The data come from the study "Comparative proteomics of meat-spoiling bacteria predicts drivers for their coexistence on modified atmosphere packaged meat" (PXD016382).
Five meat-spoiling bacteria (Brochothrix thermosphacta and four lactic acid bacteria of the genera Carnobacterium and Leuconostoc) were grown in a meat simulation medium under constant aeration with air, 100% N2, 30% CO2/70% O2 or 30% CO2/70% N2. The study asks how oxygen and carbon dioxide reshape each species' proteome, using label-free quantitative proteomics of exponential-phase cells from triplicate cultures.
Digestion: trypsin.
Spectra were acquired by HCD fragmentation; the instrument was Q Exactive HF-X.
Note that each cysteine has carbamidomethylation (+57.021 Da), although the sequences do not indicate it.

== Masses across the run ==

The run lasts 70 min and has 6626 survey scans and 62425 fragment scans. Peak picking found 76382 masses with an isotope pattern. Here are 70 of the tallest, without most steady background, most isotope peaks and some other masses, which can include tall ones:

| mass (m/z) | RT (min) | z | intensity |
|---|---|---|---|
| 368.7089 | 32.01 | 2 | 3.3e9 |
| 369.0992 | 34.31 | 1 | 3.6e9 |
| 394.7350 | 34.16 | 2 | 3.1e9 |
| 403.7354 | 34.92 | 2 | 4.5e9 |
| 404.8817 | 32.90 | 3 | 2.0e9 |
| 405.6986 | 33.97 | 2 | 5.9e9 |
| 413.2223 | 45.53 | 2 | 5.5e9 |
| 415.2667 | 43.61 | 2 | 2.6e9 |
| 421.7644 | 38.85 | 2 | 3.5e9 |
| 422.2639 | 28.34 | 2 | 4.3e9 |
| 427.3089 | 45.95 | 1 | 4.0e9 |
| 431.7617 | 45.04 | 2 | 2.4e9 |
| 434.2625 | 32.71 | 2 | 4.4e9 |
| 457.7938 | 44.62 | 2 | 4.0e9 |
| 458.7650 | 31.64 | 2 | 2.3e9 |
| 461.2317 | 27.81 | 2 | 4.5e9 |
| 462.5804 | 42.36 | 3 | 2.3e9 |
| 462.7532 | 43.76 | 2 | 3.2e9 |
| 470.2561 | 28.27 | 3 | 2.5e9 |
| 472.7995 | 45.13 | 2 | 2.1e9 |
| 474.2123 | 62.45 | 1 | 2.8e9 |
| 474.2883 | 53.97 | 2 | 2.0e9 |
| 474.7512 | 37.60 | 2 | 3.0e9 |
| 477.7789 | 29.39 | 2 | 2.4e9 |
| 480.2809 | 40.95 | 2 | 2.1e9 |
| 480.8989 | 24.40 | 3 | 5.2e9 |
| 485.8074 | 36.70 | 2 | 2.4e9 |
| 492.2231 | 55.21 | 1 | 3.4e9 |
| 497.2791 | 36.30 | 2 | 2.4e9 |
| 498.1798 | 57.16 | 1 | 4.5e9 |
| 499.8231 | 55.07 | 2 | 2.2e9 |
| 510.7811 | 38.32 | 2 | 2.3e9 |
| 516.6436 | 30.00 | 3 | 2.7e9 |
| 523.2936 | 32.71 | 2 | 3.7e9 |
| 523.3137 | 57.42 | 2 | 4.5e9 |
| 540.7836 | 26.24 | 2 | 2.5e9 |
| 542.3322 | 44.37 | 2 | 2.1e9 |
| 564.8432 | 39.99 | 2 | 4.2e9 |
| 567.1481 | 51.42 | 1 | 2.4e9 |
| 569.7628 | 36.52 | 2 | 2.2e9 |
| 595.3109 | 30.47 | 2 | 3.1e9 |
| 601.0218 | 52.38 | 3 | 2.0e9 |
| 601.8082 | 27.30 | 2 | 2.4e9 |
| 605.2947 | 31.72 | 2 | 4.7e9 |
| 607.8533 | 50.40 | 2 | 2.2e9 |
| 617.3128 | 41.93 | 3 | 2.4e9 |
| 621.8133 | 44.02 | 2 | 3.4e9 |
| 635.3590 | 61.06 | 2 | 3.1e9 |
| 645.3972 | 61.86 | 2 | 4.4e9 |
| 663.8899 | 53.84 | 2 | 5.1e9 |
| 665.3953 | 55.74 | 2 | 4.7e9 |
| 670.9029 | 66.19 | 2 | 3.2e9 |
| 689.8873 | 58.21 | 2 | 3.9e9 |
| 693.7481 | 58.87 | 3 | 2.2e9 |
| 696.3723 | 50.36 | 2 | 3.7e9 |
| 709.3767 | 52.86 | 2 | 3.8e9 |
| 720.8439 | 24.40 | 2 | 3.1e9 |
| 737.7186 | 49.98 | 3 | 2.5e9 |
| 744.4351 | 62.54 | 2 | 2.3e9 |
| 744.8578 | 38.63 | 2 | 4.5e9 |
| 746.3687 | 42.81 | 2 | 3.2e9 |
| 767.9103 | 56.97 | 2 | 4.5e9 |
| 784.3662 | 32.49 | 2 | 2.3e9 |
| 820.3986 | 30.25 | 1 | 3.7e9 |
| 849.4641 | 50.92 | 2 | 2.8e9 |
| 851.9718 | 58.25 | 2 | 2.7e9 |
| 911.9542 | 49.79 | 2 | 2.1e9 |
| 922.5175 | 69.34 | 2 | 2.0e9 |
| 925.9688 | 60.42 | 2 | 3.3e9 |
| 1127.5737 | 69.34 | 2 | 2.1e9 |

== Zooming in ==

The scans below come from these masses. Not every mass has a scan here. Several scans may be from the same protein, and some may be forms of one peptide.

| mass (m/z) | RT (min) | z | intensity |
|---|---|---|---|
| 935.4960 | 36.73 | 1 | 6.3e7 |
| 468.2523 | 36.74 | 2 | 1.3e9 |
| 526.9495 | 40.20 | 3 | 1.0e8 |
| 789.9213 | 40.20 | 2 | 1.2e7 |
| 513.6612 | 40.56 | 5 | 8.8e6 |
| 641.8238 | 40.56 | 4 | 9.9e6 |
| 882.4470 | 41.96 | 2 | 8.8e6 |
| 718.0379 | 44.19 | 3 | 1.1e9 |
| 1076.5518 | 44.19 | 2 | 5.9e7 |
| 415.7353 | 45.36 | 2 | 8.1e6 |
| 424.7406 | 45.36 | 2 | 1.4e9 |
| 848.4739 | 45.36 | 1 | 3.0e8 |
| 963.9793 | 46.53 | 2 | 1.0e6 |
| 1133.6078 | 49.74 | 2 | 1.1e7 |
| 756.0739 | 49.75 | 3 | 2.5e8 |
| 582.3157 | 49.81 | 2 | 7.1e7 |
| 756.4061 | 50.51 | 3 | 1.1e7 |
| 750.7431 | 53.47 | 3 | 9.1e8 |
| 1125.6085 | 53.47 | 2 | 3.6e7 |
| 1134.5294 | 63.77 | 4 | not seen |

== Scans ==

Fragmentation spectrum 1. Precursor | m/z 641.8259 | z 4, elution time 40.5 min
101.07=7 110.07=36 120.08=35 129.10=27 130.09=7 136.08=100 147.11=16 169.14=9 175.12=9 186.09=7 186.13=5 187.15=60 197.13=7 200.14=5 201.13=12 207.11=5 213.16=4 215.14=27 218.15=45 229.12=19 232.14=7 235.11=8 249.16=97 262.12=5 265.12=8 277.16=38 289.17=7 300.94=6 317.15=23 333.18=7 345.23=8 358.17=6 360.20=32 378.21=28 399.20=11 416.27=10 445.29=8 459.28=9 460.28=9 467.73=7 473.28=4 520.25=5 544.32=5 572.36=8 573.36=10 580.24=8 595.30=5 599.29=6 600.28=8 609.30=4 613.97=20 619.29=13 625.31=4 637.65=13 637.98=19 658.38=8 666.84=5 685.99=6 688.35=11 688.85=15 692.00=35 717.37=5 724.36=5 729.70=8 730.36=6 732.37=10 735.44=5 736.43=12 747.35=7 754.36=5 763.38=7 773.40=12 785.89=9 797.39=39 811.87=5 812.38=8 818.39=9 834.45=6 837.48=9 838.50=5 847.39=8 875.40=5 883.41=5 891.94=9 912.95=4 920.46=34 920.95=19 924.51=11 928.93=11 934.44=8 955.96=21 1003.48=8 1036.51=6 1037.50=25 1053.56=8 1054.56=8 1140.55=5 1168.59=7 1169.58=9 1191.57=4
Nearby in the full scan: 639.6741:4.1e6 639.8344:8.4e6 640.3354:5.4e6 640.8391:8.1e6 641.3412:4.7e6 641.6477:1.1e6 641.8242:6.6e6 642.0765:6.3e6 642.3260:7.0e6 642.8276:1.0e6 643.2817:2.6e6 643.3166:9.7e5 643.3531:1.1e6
Plausible peptides:
  LYTIYAGPDHIEGTVHPTHEDAK [99%]
From: Cupin type-2 domain-containing protein (BN424_mp0067, A0A1Z5AYQ9)
Peak annotations:
* 147.11 = y1
* 218.15 = y2
* 333.18 = y3
* 599.29 = y5
* 797.39 = y7
* 399.20 = y7²⁺
* 934.44 = y8
* 467.73 = y8²⁺
* 785.89 = y14²⁺
* 891.94 = y16²⁺
* 613.97 = y17³⁺
* 955.96 = y18²⁺
* 1037.50 = y19²⁺
* 692.00 = y19³⁺
* 729.70 = y20³⁺
* 763.38 = y21³⁺
* 277.16 = b2
* 378.21 = b3
* 129.10 = y1-H2O
* 130.09 = y1-NH3
* 200.14 = y2-H2O
* 201.13 = y2-NH3
* 360.20 = b3-H2O
* 473.28 = b4-H2O
* 249.16 = a2
* 187.15 = int TI-CO
* 197.13 = int TI-H2O
* 207.11 = int YA-CO
* 215.14 = int TI
* 235.11 = int YA
* 265.12 = int YT
* 110.07 = imm. H
* 136.08 = imm. Y
Apparently also in the isolation window: KNNQDFAGQFDNQAGLR/3 at m/z 641.65, with y1 175.12, y3 345.23, y4 416.27, b5 600.28, y6 658.38, y7 773.40, b7 818.39, b9 1003.48

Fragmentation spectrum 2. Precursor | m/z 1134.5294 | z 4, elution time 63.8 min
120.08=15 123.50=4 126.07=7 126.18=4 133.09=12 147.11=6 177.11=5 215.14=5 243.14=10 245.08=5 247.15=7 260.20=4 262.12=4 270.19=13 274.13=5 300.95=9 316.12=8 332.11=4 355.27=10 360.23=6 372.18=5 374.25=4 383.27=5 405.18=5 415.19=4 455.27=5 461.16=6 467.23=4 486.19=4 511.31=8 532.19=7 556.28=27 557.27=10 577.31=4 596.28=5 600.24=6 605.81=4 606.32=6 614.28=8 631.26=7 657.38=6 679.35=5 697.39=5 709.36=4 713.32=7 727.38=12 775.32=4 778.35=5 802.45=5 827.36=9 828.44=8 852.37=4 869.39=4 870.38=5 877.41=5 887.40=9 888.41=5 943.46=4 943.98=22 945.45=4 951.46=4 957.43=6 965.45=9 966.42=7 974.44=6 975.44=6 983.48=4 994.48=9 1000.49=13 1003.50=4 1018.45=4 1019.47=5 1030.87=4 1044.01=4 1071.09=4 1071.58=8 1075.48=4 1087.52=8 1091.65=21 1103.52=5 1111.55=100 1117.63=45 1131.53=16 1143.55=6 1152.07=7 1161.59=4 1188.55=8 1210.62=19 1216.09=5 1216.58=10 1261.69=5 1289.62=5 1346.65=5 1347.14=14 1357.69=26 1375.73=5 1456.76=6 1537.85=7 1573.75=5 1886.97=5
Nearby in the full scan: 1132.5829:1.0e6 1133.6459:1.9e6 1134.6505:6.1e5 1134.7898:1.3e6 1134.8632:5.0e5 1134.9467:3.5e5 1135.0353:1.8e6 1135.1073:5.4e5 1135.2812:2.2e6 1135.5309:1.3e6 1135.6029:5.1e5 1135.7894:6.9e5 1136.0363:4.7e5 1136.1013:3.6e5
Plausible peptides:
  IEEGQGLCLMGPSEDNLNFEQSVSEDEAVFVPADMWHNIK [99%]
From: Cupin type-2 domain-containing protein (BN424_mp0067, A0A1Z5AYQ9)
Peak annotations:
* 147.11 = y1
* 260.20 = y2
* 374.25 = y3
* 511.31 = y4
* 697.39 = y5
* 828.44 = y6
* 943.46 = y7
* 1111.55 = y9
* 556.28 = y9²⁺
* 1210.62 = y10
* 605.81 = y10²⁺
* 1357.69 = y11
* 679.35 = y11²⁺
* 1456.76 = y12
* 994.48 = y17²⁺
* 1044.01 = y18²⁺
* 1087.52 = y19²⁺
* 1216.09 = y21²⁺
* 1289.62 = y22²⁺
* 1346.65 = y23²⁺
* 243.14 = b2
* 372.18 = b3
* 557.27 = b5
* 614.28 = b6
* 727.38 = b7
* 887.40 = b8
* 1000.49 = b9
* 1131.53 = b10
* 1188.55 = b11
* 1573.75 = y27-NH3²⁺
* 596.28 = b6-H2O
* 709.36 = b7-H2O
* 869.39 = b8-H2O
* 870.38 = b8-NH3
* 215.14 = a2
* 245.08 = int ED
* 247.15 = int VF
* 262.12 = int NF
* 274.13 = int LC
* 316.12 = int EEG
* 332.11 = int SED
* 415.19 = int DEAV
* 461.16 = int SEDE
* 120.08 = imm. F
* 606.32 = y10²⁺ 13C
* 1216.58 = y21²⁺ 13C
* 1347.14 = y23²⁺ 13C

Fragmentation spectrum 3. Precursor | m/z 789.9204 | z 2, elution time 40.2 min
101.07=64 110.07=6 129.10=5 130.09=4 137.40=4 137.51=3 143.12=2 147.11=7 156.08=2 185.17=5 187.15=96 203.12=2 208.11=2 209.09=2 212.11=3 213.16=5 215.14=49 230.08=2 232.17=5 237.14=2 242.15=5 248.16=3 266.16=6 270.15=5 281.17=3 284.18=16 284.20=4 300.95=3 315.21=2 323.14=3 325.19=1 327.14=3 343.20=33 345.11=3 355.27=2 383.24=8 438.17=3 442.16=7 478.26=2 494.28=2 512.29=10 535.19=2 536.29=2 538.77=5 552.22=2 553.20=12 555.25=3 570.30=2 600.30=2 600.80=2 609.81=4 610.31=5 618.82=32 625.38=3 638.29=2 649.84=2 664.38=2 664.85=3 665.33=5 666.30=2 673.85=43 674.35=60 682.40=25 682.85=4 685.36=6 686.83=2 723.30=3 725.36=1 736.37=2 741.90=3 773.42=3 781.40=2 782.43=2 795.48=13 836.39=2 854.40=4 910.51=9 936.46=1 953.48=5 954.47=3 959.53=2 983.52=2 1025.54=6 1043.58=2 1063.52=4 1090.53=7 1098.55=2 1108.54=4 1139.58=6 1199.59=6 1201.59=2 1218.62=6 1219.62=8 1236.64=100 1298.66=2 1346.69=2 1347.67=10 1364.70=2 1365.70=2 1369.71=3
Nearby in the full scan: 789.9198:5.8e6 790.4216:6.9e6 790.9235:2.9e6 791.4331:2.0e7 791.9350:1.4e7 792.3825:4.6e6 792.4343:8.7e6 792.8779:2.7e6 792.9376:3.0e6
Plausible peptides:
  TIQPNDDIGLEVHK [99%]
From: Cupin type-2 domain-containing protein (BN424_mp0067, A0A1Z5AYQ9)
Peak annotations:
* 147.11 = y1
* 284.18 = y2
* 383.24 = y3
* 512.29 = y4
* 625.38 = y5
* 682.40 = y6
* 795.48 = y7
* 910.51 = y8
* 1025.54 = y9
* 1139.58 = y10
* 570.30 = y10²⁺
* 1236.64 = y11
* 618.82 = y11²⁺
* 1364.70 = y12
* 682.85 = y12²⁺
* 215.14 = b2
* 343.20 = b3
* 954.47 = b9
* 129.10 = y1-H2O
* 130.09 = y1-NH3
* 266.16 = y2-H2O
* 494.28 = y4-H2O
* 664.38 = y6-H2O
* 1218.62 = y11-H2O
* 1219.62 = y11-NH3
* 610.31 = y11-NH3²⁺
* 1346.69 = y12-H2O
* 1347.67 = y12-NH3
* 673.85 = y12-H2O²⁺
* 674.35 = y12-NH3²⁺
* 325.19 = b3-H2O
* 536.29 = b5-H2O
* 936.46 = b9-H2O
* 187.15 = a2
* 315.21 = a3
* 781.40 = p-NH3²⁺
* 212.11 = int PN
* 230.08 = int ND
* 237.14 = int VH
* 242.15 = int IQ
* 284.20 = int IGL
* 327.14 = int PND
* 345.11 = int NDD
* 442.16 = int PNDD
* 555.25 = int PNDDI
* 101.07 = imm. Q
* 110.07 = imm. H
* 1365.70 = y12 13C

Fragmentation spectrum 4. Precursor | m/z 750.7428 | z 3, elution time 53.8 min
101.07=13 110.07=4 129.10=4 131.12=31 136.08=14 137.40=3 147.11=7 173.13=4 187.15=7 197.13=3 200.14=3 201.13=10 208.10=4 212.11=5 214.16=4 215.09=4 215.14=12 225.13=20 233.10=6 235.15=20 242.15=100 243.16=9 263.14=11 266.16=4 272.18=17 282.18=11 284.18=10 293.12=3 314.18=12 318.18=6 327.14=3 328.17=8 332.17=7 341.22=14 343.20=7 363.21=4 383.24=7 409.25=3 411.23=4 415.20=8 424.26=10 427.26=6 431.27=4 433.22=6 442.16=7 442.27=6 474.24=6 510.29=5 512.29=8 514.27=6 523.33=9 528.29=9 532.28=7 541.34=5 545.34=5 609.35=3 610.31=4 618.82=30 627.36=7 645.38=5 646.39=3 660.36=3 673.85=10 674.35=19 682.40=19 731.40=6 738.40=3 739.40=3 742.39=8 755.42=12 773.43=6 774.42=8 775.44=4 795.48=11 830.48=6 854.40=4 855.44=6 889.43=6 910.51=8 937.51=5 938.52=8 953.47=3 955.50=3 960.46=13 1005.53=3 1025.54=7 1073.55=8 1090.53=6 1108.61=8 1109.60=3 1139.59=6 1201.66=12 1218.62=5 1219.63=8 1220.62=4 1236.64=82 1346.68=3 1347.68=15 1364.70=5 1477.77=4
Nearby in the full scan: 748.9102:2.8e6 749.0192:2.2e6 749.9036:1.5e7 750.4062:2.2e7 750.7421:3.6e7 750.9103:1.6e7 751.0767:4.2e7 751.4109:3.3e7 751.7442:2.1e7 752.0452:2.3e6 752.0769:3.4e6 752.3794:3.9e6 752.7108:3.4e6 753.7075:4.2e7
Against scan 3, the neutral mass is about 671.38 Da heavier. The peaks in common include scan 3's y6, y7, y8, y9, y10, y11, y11²⁺ and y12.
Plausible peptides:
  LQVTVMTIQPNDDIGLEVHK [99%]
From: Cupin type-2 domain-containing protein (BN424_mp0067, A0A1Z5AYQ9)
Peak annotations:
* 147.11 = y1
* 284.18 = y2
* 383.24 = y3
* 512.29 = y4
* 682.40 = y6
* 795.48 = y7
* 910.51 = y8
* 1025.54 = y9
* 1139.59 = y10
* 1236.64 = y11
* 618.82 = y11²⁺
* 1364.70 = y12
* 1477.77 = y13
* 739.40 = y13²⁺
* 855.44 = y15²⁺
* 955.50 = y17²⁺
* 242.15 = b2
* 341.22 = b3
* 442.27 = b4
* 541.34 = b5
* 773.43 = b7
* 129.10 = y1-H2O
* 266.16 = y2-H2O
* 1218.62 = y11-H2O
* 610.31 = y11-NH3²⁺
* 1346.68 = y12-H2O
* 1347.68 = y12-NH3
* 673.85 = y12-H2O²⁺
* 674.35 = y12-NH3²⁺
* 225.13 = b2-NH3
* 424.26 = b4-H2O
* 523.33 = b5-H2O
* 755.42 = b7-H2O
* 214.16 = a2
* 173.13 = int VT-CO
* 187.15 = int TI-CO
* 197.13 = int TI-H2O
* 201.13 = int VT
* 212.11 = int PN
* 215.09 = int MT-H2O
* 215.14 = int TI
* 233.10 = int MT
* 327.14 = int PND
* 332.17 = int TVM
* 343.20 = int TIQ
* 433.22 = int TVMT
* 442.16 = int PNDD
* 474.24 = int MTIQ
* 101.07 = imm. Q
* 110.07 = imm. H
Apparently also in the isolation window: WIGSNLVADSPITK/2 at m/z 750.92, with y5 545.34, y7 731.40, y8 830.48, y12 1201.66

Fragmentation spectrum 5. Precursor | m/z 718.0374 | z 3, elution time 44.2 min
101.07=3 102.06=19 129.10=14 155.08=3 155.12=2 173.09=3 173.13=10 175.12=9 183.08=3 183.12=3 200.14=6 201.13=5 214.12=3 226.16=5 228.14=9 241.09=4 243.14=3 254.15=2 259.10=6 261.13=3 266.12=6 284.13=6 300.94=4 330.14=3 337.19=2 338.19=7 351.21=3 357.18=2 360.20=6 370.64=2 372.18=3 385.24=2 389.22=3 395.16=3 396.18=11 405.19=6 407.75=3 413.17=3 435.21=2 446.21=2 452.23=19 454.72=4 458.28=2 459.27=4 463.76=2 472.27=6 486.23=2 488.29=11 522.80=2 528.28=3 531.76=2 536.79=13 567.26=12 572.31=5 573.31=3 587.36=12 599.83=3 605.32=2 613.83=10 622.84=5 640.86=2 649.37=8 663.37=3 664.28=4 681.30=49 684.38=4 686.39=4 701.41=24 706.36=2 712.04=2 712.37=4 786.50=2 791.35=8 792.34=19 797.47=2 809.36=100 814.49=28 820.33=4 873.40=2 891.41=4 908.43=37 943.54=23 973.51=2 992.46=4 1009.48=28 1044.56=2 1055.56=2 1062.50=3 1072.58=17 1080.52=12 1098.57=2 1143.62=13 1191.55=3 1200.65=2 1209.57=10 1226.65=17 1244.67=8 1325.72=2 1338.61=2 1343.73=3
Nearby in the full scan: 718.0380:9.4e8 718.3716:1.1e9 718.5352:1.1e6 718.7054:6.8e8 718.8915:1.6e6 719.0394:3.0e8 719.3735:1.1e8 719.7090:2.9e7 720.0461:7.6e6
Plausible peptides:
  KPYVVNIEEATVQNDNYR [99%]
From: Cupin type-2 domain-containing protein (BN424_mp0067, A0A1Z5AYQ9)
Peak annotations:
* 175.12 = y1
* 338.19 = y2
* 452.23 = y3
* 567.26 = y4
* 681.30 = y5
* 809.36 = y6
* 405.19 = y6²⁺
* 908.43 = y7
* 454.72 = y7²⁺
* 1009.48 = y8
* 1080.52 = y9
* 1209.57 = y10
* 1338.61 = y11
* 226.16 = b2
* 389.22 = b3
* 488.29 = b4
* 587.36 = b5
* 701.41 = b6
* 351.21 = b6²⁺
* 814.49 = b7
* 407.75 = b7²⁺
* 943.54 = b8
* 472.27 = b8²⁺
* 1072.58 = b9
* 536.79 = b9²⁺
* 1143.62 = b10
* 572.31 = b10²⁺
* 1244.67 = b11
* 622.84 = b11²⁺
* 1343.73 = b12
* 435.21 = y3-NH3
* 664.28 = y5-NH3
* 791.35 = y6-H2O
* 792.34 = y6-NH3
* 396.18 = y6-H2O²⁺
* 891.41 = y7-NH3
* 446.21 = y7-NH3²⁺
* 992.46 = y8-NH3
* 531.76 = y9-H2O²⁺
* 1191.55 = y10-H2O
* 684.38 = b6-NH3
* 797.47 = b7-NH3
* 463.76 = b8-NH3²⁺
* 1055.56 = b9-NH3
* 528.28 = b9-NH3²⁺
* 1226.65 = b11-H2O
* 613.83 = b11-H2O²⁺
* 1325.72 = b12-H2O
* 663.37 = b12-H2O²⁺
* 786.50 = a7
* 712.04 = p-H2O³⁺
* 155.08 = int AT-H2O
* 173.09 = int AT
* 173.13 = int TV-CO
* 183.12 = int TV-H2O
* 200.14 = int NI-CO
* 201.13 = int TV
* 214.12 = int VN
* 228.14 = int NI
* 241.09 = int EE-H2O
* 243.14 = int IE
* 259.10 = int EE
* 261.13 = int PY
* 330.14 = int EEA
* 357.18 = int NIE
* 360.20 = int PYV
* 372.18 = int IEE
* 459.27 = int PYVV
* 486.23 = int NIEE
* 573.31 = int PYVVN
* 686.39 = int PYVVNI
* 101.07 = imm. Q
* 102.06 = imm. E
* 712.37 = p-H2O³⁺ 13C

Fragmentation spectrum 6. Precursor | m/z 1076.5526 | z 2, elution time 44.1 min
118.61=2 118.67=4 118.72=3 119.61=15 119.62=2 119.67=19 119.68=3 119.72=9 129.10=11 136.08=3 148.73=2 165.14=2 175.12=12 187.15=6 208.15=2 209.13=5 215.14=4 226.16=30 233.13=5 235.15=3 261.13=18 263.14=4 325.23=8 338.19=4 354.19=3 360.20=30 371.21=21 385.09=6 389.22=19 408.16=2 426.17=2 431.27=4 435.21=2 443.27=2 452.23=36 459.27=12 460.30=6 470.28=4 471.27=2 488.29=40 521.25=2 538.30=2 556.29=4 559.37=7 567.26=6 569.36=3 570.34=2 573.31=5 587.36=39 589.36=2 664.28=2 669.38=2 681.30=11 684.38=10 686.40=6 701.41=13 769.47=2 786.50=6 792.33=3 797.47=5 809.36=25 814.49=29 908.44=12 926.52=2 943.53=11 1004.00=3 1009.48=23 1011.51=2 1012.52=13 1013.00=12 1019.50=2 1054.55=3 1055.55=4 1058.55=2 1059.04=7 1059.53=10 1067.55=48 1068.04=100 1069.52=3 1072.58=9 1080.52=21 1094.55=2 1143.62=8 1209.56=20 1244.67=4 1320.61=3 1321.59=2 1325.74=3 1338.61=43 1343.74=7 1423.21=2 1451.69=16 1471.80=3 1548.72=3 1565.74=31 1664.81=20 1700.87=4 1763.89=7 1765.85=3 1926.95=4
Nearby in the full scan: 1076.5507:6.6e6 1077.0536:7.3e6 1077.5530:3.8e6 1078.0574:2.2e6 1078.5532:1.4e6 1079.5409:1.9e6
The same neutral mass as scan 5, at another charge and at about the same time. The peaks in common include that scan's y4, y5, y6, y7, y8, y9, y10 and y11.
Plausible peptides:
  KPYVVNIEEATVQNDNYR [99%]
From: Cupin type-2 domain-containing protein (BN424_mp0067, A0A1Z5AYQ9)
Peak annotations:
* 175.12 = y1
* 338.19 = y2
* 452.23 = y3
* 567.26 = y4
* 681.30 = y5
* 809.36 = y6
* 908.44 = y7
* 1009.48 = y8
* 1080.52 = y9
* 1209.56 = y10
* 1338.61 = y11
* 1451.69 = y12
* 1565.74 = y13
* 1664.81 = y14
* 1763.89 = y15
* 1926.95 = y16
* 226.16 = b2
* 389.22 = b3
* 488.29 = b4
* 587.36 = b5
* 701.41 = b6
* 814.49 = b7
* 943.53 = b8
* 1072.58 = b9
* 1143.62 = b10
* 1244.67 = b11
* 1343.74 = b12
* 1471.80 = b13
* 1700.87 = b15
* 435.21 = y3-NH3
* 664.28 = y5-NH3
* 792.33 = y6-NH3
* 1321.59 = y11-NH3
* 1548.72 = y13-NH3
* 1004.00 = y17-NH3²⁺
* 208.15 = b2-H2O
* 209.13 = b2-NH3
* 371.21 = b3-H2O
* 470.28 = b4-H2O
* 569.36 = b5-H2O
* 570.34 = b5-NH3
* 684.38 = b6-NH3
* 797.47 = b7-NH3
* 926.52 = b8-NH3
* 1055.55 = b9-NH3
* 1325.74 = b12-H2O
* 460.30 = a4
* 559.37 = a5
* 786.50 = a7
* 1067.55 = p-H2O²⁺
* 1068.04 = p-NH3²⁺
* 233.13 = int PY-CO
* 235.15 = int YV-CO
* 261.13 = int PY
* 263.14 = int YV
* 360.20 = int PYV
* 459.27 = int PYVV
* 573.31 = int PYVVN
* 686.40 = int PYVVNI
* 136.08 = imm. Y

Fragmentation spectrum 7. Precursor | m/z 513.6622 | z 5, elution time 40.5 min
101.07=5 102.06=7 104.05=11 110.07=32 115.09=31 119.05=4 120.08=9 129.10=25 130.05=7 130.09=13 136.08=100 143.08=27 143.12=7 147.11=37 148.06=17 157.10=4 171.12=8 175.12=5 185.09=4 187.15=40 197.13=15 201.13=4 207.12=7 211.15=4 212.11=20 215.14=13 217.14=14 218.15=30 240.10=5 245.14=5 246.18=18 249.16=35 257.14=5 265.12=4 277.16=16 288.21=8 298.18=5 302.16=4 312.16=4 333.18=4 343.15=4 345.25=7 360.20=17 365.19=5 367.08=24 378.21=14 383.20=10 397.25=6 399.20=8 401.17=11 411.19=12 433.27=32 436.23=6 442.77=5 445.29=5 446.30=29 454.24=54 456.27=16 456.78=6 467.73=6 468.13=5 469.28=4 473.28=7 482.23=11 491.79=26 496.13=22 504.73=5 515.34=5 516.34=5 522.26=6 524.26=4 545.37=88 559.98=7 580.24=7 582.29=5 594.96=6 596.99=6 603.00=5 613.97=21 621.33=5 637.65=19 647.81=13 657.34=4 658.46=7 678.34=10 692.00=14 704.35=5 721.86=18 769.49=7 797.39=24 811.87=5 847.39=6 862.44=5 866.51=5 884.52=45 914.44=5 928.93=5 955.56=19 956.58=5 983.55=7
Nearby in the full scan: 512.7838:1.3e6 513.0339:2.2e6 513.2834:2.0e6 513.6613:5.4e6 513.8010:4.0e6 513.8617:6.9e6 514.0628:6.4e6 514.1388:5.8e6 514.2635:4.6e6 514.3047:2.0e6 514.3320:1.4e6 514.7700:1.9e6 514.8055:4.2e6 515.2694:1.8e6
Same neutral mass as scan 1, in a different charge state and at about the same time. Recurring here: scan 1's y1, y2, y3, y7, y7²⁺, y8²⁺, y17³⁺ and y19³⁺.
Plausible peptides:
  LYTIYAGPDHIEGTVHPTHEDAK [99%]
From: Cupin type-2 domain-containing protein (BN424_mp0067, A0A1Z5AYQ9)
Peak annotations:
* 147.11 = y1
* 218.15 = y2
* 333.18 = y3
* 797.39 = y7
* 399.20 = y7²⁺
* 467.73 = y8²⁺
* 594.96 = y16³⁺
* 613.97 = y17³⁺
* 637.65 = y18³⁺
* 692.00 = y19³⁺
* 277.16 = b2
* 378.21 = b3
* 129.10 = y1-H2O
* 130.09 = y1-NH3
* 201.13 = y2-NH3
* 360.20 = b3-H2O
* 473.28 = b4-H2O
* 678.34 = b12-H2O²⁺
* 249.16 = a2
* 580.24 = int PTHED
* 102.06 = imm. E
* 110.07 = imm. H
* 136.08 = imm. Y

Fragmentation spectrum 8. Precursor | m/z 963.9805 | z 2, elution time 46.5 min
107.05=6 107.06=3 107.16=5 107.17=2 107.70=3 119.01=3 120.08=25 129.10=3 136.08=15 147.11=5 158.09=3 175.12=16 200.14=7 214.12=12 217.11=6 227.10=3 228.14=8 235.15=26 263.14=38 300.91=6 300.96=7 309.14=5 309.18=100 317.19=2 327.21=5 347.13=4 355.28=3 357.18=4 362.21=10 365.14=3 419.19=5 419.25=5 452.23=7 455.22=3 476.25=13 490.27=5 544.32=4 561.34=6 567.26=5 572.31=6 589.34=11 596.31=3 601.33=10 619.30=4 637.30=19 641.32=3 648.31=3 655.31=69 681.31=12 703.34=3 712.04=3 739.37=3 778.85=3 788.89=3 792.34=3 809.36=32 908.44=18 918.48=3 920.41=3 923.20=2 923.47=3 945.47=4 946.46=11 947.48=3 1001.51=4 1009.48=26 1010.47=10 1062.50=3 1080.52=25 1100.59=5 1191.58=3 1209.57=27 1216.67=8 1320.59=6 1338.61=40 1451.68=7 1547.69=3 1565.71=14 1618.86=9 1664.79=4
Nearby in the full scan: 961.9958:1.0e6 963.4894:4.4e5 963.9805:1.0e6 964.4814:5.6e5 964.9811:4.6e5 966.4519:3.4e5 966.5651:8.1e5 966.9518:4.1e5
Compared with scan 5, the neutral mass is about 225.14 Da lighter. Recurring here: scan 5's y4, y5, y6, y7, y8, y9, y10 and y11. Shifted by that mass: that scan's b4 to 263.14 (b2 here), b5 to 362.21 (b3 here), b6 to 476.25 (b4 here), b7 to 589.34 (b5 here), b10 to 918.48 (b8 here).
Plausible peptides:
  YVVNIEEATVQNDNYR [99%]
From: Cupin type-2 domain-containing protein (BN424_mp0067, A0A1Z5AYQ9)
Peak annotations:
* 175.12 = y1
* 452.23 = y3
* 567.26 = y4
* 681.31 = y5
* 809.36 = y6
* 908.44 = y7
* 1009.48 = y8
* 1080.52 = y9
* 1209.57 = y10
* 1338.61 = y11
* 1451.68 = y12
* 1565.71 = y13
* 1664.79 = y14
* 263.14 = b2
* 362.21 = b3
* 476.25 = b4
* 589.34 = b5
* 918.48 = b8
* 158.09 = y1-NH3
* 792.34 = y6-NH3
* 1062.50 = y9-H2O
* 1320.59 = y11-H2O
* 1547.69 = y13-H2O
* 572.31 = b5-NH3
* 1001.51 = b9-H2O
* 1100.59 = b10-H2O
* 235.15 = a2
* 561.34 = a5
* 200.14 = int NI-CO
* 214.12 = int VN
* 228.14 = int NI
* 327.21 = int VNI
* 357.18 = int NIE
* 136.08 = imm. Y

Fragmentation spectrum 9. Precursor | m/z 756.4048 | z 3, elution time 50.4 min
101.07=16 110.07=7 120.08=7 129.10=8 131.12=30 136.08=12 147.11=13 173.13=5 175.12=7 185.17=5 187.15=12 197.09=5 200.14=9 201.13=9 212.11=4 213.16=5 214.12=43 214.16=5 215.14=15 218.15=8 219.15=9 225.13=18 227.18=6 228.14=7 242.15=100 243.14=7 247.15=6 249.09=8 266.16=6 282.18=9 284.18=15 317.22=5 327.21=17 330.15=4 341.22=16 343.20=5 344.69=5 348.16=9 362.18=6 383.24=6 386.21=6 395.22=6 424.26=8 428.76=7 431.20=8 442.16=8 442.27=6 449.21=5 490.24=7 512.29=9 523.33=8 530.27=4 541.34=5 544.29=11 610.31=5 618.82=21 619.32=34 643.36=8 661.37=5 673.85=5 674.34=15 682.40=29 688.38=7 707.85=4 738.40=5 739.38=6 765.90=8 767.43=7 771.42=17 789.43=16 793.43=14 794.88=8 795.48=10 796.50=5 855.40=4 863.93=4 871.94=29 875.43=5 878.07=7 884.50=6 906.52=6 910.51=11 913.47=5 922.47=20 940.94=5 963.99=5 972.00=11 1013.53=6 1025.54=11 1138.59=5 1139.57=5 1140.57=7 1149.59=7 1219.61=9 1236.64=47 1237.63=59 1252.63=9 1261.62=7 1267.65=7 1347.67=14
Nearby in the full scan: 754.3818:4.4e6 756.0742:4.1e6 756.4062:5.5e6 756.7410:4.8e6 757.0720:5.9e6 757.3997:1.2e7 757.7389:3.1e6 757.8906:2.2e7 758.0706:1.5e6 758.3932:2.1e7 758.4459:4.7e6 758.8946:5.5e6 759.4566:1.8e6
Relative to scan 4, the neutral mass is about 16.99 Da heavier. Shared peaks include that scan's y1, y2, y3, y4, y6, y7, y8 and y9. Moved by the same mass, divided by the ion's charge: that scan's y15²⁺ to 863.93, y17²⁺ to 963.99.
Plausible peptides:
  LQVTVM[Oxidation]TIQPN[Deamidated]DDIGLEVHK [70%]
  LQVTVM[Oxidation]TIQ[Deamidated]PNDDIGLEVHK [25%]
The site of the modification is ambiguous.
From: Cupin type-2 domain-containing protein (BN424_mp0067, A0A1Z5AYQ9)
Peak annotations for the leading candidate:
* 147.11 = y1
* 284.18 = y2
* 383.24 = y3
* 512.29 = y4
* 682.40 = y6
* 795.48 = y7
* 910.51 = y8
* 1025.54 = y9
* 1140.57 = y10
* 1237.63 = y11
* 619.32 = y11²⁺
* 863.93 = y15²⁺
* 913.47 = y16²⁺
* 963.99 = y17²⁺
* 1013.53 = y18²⁺
* 242.15 = b2
* 341.22 = b3
* 442.27 = b4
* 541.34 = b5
* 688.38 = b6
* 789.43 = b7
* 129.10 = y1-H2O
* 266.16 = y2-H2O
* 1219.61 = y11-H2O
* 610.31 = y11-H2O²⁺
* 1347.67 = y12-H2O
* 674.34 = y12-H2O²⁺
* 225.13 = b2-NH3
* 424.26 = b4-H2O
* 523.33 = b5-H2O
* 771.42 = b7-H2O
* 884.50 = b8-H2O
* 214.16 = a2
* 173.13 = int VT-CO
* 187.15 = int TI-CO
* 200.14 = int QV-CO
* 201.13 = int VT
* 215.14 = int TI
* 228.14 = int QV
* 243.14 = int LE
* 249.09 = int M[Oxidation]T
* 330.15 = int TVM[Oxidation]-H2O
* 343.20 = int TIQ
* 348.16 = int TVM[Oxidation]
* 362.18 = int M[Oxidation]TI
* 449.21 = int TVM[Oxidation]T
* 490.24 = int M[Oxidation]TIQ
* 101.07 = imm. Q
* 110.07 = imm. H

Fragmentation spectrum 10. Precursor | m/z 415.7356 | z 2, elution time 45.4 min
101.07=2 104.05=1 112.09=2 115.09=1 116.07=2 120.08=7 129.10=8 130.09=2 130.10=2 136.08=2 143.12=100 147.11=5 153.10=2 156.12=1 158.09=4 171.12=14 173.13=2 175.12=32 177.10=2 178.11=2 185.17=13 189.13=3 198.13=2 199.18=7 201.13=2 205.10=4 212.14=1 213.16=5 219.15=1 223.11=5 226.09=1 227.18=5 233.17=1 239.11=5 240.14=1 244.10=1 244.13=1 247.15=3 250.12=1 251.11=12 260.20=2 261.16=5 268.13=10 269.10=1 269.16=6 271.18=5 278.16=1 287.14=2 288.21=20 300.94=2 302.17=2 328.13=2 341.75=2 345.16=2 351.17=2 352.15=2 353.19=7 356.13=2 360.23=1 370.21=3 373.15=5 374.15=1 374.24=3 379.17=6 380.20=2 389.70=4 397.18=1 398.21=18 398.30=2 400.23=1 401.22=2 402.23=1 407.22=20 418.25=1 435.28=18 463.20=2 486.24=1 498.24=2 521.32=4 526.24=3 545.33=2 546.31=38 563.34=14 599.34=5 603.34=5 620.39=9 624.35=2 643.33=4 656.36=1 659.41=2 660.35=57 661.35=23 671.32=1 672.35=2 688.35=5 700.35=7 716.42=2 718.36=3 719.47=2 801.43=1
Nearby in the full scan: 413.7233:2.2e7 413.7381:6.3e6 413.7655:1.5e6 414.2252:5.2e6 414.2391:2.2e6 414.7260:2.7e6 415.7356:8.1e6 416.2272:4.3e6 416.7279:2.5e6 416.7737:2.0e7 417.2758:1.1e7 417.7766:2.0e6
Plausible peptides:
  GID[Dehydrated]QFIR [90%]
From: Cupin type-2 domain-containing protein (BN424_mp0067, A0A1Z5AYQ9)
Peak annotations:
* 175.12 = y1
* 288.21 = y2
* 435.28 = y3
* 563.34 = y4
* 660.35 = y5
* 171.12 = b2
* 268.13 = b3
* 158.09 = y1-NH3
* 271.18 = y2-NH3
* 418.25 = y3-NH3
* 545.33 = y4-H2O
* 546.31 = y4-NH3
* 643.33 = y5-NH3
* 153.10 = b2-H2O
* 250.12 = b3-H2O
* 379.17 = b4-NH3
* 526.24 = b5-NH3
* 143.12 = a2
* 240.14 = a3
* 407.22 = p-NH3²⁺
* 226.09 = int D[Dehydrated]Q
* 373.15 = int D[Dehydrated]QF
* 486.24 = int ID[Dehydrated]QF
* 101.07 = imm. Q
* 112.09 = imm. R-NH3
* 120.08 = imm. F

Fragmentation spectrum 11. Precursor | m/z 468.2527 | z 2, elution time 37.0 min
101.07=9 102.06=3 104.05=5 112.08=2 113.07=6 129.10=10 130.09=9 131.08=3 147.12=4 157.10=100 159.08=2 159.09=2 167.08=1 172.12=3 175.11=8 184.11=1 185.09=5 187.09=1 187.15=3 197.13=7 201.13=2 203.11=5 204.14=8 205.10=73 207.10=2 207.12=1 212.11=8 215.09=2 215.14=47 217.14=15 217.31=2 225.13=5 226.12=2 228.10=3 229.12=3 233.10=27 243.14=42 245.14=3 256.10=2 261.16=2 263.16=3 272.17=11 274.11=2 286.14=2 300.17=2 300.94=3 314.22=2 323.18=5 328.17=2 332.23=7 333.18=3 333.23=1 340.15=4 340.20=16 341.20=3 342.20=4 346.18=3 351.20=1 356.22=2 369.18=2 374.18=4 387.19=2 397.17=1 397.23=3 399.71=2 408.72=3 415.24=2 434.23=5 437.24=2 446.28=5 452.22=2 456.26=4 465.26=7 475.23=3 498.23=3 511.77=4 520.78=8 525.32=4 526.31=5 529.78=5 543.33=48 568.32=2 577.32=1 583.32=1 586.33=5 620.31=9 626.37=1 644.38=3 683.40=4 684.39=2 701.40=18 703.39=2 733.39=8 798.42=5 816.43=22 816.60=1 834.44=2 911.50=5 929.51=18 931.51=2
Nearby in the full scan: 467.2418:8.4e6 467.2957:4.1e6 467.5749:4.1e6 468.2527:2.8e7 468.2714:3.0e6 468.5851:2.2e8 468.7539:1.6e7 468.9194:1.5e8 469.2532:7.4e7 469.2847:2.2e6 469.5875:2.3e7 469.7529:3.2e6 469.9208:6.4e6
Plausible peptides:
  TTIWTGEK [90%]
From: Cupin type-2 domain-containing protein (BN424_mp0067, A0A1Z5AYQ9)
Peak annotations:
* 147.12 = y1
* 333.18 = y3
* 434.23 = y4
* 620.31 = y5
* 733.39 = y6
* 834.44 = y7
* 203.11 = b2
* 129.10 = y1-H2O
* 130.09 = y1-NH3
* 816.43 = y7-H2O
* 408.72 = y7-H2O²⁺
* 185.09 = b2-H2O
* 175.11 = a2
* 102.06 = imm. E
* 159.09 = imm. W
Apparently also in the isolation window: TMIELDGTPNKGK/3 at m/z 468.58, with y2 204.14, b2 233.10, y3 332.23, b3 346.18, y4 446.28, b4 475.23, y5 543.33, y6 644.38, y7 701.40, y9 929.51

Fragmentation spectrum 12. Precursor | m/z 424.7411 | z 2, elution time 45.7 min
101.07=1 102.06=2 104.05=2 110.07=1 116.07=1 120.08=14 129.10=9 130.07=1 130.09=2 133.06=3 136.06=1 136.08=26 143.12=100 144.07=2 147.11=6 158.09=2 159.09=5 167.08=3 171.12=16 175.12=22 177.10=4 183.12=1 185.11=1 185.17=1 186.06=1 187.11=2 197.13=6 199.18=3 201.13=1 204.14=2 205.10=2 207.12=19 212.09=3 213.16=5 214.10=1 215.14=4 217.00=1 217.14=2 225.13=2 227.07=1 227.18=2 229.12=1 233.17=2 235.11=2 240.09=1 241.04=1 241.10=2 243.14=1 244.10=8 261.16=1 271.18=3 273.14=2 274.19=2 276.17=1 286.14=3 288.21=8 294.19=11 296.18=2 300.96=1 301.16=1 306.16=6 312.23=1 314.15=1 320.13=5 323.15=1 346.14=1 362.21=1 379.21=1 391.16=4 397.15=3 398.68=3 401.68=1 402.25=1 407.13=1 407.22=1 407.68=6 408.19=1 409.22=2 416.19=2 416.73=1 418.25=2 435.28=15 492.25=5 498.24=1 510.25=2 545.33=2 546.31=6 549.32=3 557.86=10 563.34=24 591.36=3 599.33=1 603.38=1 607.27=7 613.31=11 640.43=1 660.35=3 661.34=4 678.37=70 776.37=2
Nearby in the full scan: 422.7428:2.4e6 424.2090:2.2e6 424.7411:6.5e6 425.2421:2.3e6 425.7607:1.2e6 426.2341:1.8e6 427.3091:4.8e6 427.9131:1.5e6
Relative to scan 10, the neutral mass is about 18.01 Da heavier. The peaks in common include scan 10's b2, y1, y2, y3 and y4. Moved by the same mass: that scan's b3 to 286.14, y5 to 678.37.
Plausible peptides:
  GIDQFIR [95%]
From: Cupin type-2 domain-containing protein (BN424_mp0067, A0A1Z5AYQ9)
Peak annotations:
* 175.12 = y1
* 288.21 = y2
* 435.28 = y3
* 563.34 = y4
* 678.37 = y5
* 171.12 = b2
* 286.14 = b3
* 158.09 = y1-NH3
* 271.18 = y2-NH3
* 418.25 = y3-NH3
* 545.33 = y4-H2O
* 546.31 = y4-NH3
* 660.35 = y5-H2O
* 661.34 = y5-NH3
* 143.12 = a2
* 201.13 = int ID-CO
* 229.12 = int ID
* 233.17 = int FI-CO
* 244.10 = int DQ
* 261.16 = int FI
* 391.16 = int DQF
* 101.07 = imm. Q
* 120.08 = imm. F

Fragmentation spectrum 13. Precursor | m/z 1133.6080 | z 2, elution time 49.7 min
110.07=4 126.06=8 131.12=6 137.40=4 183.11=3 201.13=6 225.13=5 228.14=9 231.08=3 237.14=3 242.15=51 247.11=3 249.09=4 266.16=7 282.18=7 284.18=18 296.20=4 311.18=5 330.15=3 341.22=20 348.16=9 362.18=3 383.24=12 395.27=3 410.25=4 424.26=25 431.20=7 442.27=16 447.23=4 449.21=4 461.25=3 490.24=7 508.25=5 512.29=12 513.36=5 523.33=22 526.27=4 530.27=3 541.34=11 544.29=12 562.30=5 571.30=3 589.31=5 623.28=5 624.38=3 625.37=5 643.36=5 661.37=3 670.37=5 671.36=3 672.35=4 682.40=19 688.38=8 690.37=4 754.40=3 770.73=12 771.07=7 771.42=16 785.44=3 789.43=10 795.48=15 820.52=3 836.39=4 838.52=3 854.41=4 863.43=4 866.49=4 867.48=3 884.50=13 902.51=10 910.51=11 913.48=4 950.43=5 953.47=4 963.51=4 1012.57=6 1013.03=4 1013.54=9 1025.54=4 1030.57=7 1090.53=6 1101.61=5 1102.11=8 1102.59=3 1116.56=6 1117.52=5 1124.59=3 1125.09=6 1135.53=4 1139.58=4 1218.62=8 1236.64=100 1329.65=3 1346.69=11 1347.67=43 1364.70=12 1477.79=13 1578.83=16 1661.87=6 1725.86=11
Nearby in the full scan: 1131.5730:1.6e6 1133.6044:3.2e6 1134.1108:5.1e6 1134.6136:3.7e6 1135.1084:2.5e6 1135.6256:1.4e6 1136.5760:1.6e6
Against scan 4, the neutral mass is about 15.99 Da heavier. Shared peaks include that scan's y6, y7, y8, y9, y10, y11, y12 and y13. Shifted by that mass, divided by the ion's charge: scan 4's b7 to 789.43, y15²⁺ to 863.43.
Plausible peptides:
  LQVTVM[Oxidation]TIQPNDDIGLEVHK [99%]
From: Cupin type-2 domain-containing protein (BN424_mp0067, A0A1Z5AYQ9)
Peak annotations:
* 284.18 = y2
* 383.24 = y3
* 512.29 = y4
* 625.37 = y5
* 682.40 = y6
* 795.48 = y7
* 910.51 = y8
* 1025.54 = y9
* 1139.58 = y10
* 1236.64 = y11
* 1364.70 = y12
* 1477.79 = y13
* 1578.83 = y14
* 1725.86 = y15
* 863.43 = y15²⁺
* 1013.03 = y18²⁺
* 242.15 = b2
* 341.22 = b3
* 442.27 = b4
* 541.34 = b5
* 688.38 = b6
* 789.43 = b7
* 902.51 = b8
* 1030.57 = b9
* 266.16 = y2-H2O
* 1218.62 = y11-H2O
* 1346.69 = y12-H2O
* 1347.67 = y12-NH3
* 1661.87 = y15-CH4SO
* 225.13 = b2-NH3
* 424.26 = b4-H2O
* 523.33 = b5-H2O
* 624.38 = b6-CH4SO
* 670.37 = b6-H2O
* 671.36 = b6-NH3
* 771.42 = b7-H2O
* 884.50 = b8-H2O
* 1012.57 = b9-H2O
* 1013.54 = b9-NH3
* 1101.61 = p-CH4SO²⁺
* 1124.59 = p-H2O²⁺
* 1125.09 = p-NH3²⁺
* 183.11 = int VT-H2O
* 201.13 = int VT
* 228.14 = int QV
* 231.08 = int M[Oxidation]T-H2O
* 237.14 = int VH
* 247.11 = int VM[Oxidation]
* 249.09 = int M[Oxidation]T
* 330.15 = int TVM[Oxidation]-H2O
* 348.16 = int TVM[Oxidation]
* 362.18 = int M[Oxidation]TI
* 447.23 = int VTVM[Oxidation]
* 449.21 = int TVM[Oxidation]T
* 461.25 = int VM[Oxidation]TI
* 490.24 = int M[Oxidation]TIQ
* 110.07 = imm. H
* 1102.11 = p-CH4SO²⁺ 13C

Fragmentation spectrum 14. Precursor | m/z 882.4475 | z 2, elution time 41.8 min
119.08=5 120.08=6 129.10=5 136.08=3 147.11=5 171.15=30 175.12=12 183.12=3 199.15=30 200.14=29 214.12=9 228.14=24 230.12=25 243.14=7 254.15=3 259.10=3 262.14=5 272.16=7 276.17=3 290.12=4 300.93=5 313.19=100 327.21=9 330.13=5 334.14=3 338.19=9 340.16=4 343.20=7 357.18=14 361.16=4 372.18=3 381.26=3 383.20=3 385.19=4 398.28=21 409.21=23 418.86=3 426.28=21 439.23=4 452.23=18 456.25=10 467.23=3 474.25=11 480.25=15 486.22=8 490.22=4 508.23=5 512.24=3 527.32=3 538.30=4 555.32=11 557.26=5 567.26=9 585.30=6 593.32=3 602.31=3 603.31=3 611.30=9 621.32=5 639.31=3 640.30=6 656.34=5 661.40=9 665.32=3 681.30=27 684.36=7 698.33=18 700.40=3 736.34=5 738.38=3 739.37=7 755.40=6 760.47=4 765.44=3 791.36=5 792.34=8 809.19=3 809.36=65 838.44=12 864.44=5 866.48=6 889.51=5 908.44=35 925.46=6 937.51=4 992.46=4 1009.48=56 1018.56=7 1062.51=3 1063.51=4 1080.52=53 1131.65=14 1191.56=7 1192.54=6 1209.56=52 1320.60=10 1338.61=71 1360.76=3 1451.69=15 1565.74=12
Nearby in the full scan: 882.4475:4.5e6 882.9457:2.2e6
Against scan 8, the neutral mass is about 163.07 Da lighter. Shared peaks include scan 8's y6, y7, y8, y9, y10, y11, y12 and y13. Moved by the same mass: scan 8's b3 to 199.15 (b2 here), b4 to 313.19 (b3 here), b5 to 426.28 (b4 here), b8 to 755.40 (b7 here).
Plausible peptides:
  VVNIEEATVQNDNYR [99%]
From: Cupin type-2 domain-containing protein (BN424_mp0067, A0A1Z5AYQ9)
Peak annotations:
* 175.12 = y1
* 338.19 = y2
* 452.23 = y3
* 567.26 = y4
* 681.30 = y5
* 809.36 = y6
* 908.44 = y7
* 1009.48 = y8
* 1080.52 = y9
* 1209.56 = y10
* 1338.61 = y11
* 1451.69 = y12
* 1565.74 = y13
* 199.15 = b2
* 313.19 = b3
* 426.28 = b4
* 555.32 = b5
* 684.36 = b6
* 755.40 = b7
* 791.36 = y6-H2O
* 792.34 = y6-NH3
* 992.46 = y8-NH3
* 1062.51 = y9-H2O
* 1191.56 = y10-H2O
* 1192.54 = y10-NH3
* 1320.60 = y11-H2O
* 838.44 = b8-H2O
* 937.51 = b9-H2O
* 171.15 = a2
* 398.28 = a4
* 527.32 = a5
* 200.14 = int NI-CO
* 214.12 = int VN
* 228.14 = int NI
* 243.14 = int IE
* 254.15 = int ATV-H2O
* 259.10 = int EE
* 272.16 = int ATV
* 327.21 = int VNI
* 330.13 = int EEA
* 357.18 = int NIE
* 372.18 = int IEE
* 456.25 = int VNIE
* 486.22 = int NIEE
* 136.08 = imm. Y

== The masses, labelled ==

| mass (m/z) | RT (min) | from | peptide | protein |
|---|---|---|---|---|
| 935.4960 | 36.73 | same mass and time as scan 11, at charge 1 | TTIWTGEK | Cupin type-2 domain-containing protein (A0A1Z5AYQ9) |
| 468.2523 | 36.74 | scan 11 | TTIWTGEK | Cupin type-2 domain-containing protein (A0A1Z5AYQ9) |
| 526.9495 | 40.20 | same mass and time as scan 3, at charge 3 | TIQPNDDIGLEVHK | Cupin type-2 domain-containing protein (A0A1Z5AYQ9) |
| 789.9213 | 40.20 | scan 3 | TIQPNDDIGLEVHK | Cupin type-2 domain-containing protein (A0A1Z5AYQ9) |
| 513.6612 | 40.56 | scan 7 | LYTIYAGPDHIEGTVHPTHEDAK | Cupin type-2 domain-containing protein (A0A1Z5AYQ9) |
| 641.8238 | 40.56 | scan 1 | LYTIYAGPDHIEGTVHPTHEDAK | Cupin type-2 domain-containing protein (A0A1Z5AYQ9) |
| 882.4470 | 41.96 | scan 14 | VVNIEEATVQNDNYR | Cupin type-2 domain-containing protein (A0A1Z5AYQ9) |
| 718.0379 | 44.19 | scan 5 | KPYVVNIEEATVQNDNYR | Cupin type-2 domain-containing protein (A0A1Z5AYQ9) |
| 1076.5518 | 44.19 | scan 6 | KPYVVNIEEATVQNDNYR | Cupin type-2 domain-containing protein (A0A1Z5AYQ9) |
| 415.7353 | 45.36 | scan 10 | GID[Dehydrated]QFIR | Cupin type-2 domain-containing protein (A0A1Z5AYQ9) |
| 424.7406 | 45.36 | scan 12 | GIDQFIR | Cupin type-2 domain-containing protein (A0A1Z5AYQ9) |
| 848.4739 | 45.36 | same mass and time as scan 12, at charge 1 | GIDQFIR | Cupin type-2 domain-containing protein (A0A1Z5AYQ9) |
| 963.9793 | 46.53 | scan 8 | YVVNIEEATVQNDNYR | Cupin type-2 domain-containing protein (A0A1Z5AYQ9) |
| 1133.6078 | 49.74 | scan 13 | LQVTVM[Oxidation]TIQPNDDIGLEVHK | Cupin type-2 domain-containing protein (A0A1Z5AYQ9) |
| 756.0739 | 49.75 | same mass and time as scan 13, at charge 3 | LQVTVM[Oxidation]TIQPNDDIGLEVHK | Cupin type-2 domain-containing protein (A0A1Z5AYQ9) |
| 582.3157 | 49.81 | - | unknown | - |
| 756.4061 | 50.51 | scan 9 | LQVTVM[Oxidation]TIQPN[Deamidated]DDIGLEVHK (site uncertain) | Cupin type-2 domain-containing protein (A0A1Z5AYQ9) |
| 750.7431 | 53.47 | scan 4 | LQVTVMTIQPNDDIGLEVHK | Cupin type-2 domain-containing protein (A0A1Z5AYQ9) |
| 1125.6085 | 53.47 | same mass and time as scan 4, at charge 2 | LQVTVMTIQPNDDIGLEVHK | Cupin type-2 domain-containing protein (A0A1Z5AYQ9) |
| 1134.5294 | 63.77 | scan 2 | IEEGQGLCLMGPSEDNLNFEQSVSEDEAVFVPADMWHNIK | Cupin type-2 domain-containing protein (A0A1Z5AYQ9) |

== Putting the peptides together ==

- Scans 1, 2, 3, 4, 5, 6, 7, 8, 9, 10, 11, 12, 13 and 14: 9 peptides of Cupin type-2 domain-containing protein (BN424_mp0067, A0A1Z5AYQ9). These scans cover residues 11-103 and 112-134 of its 135 residues.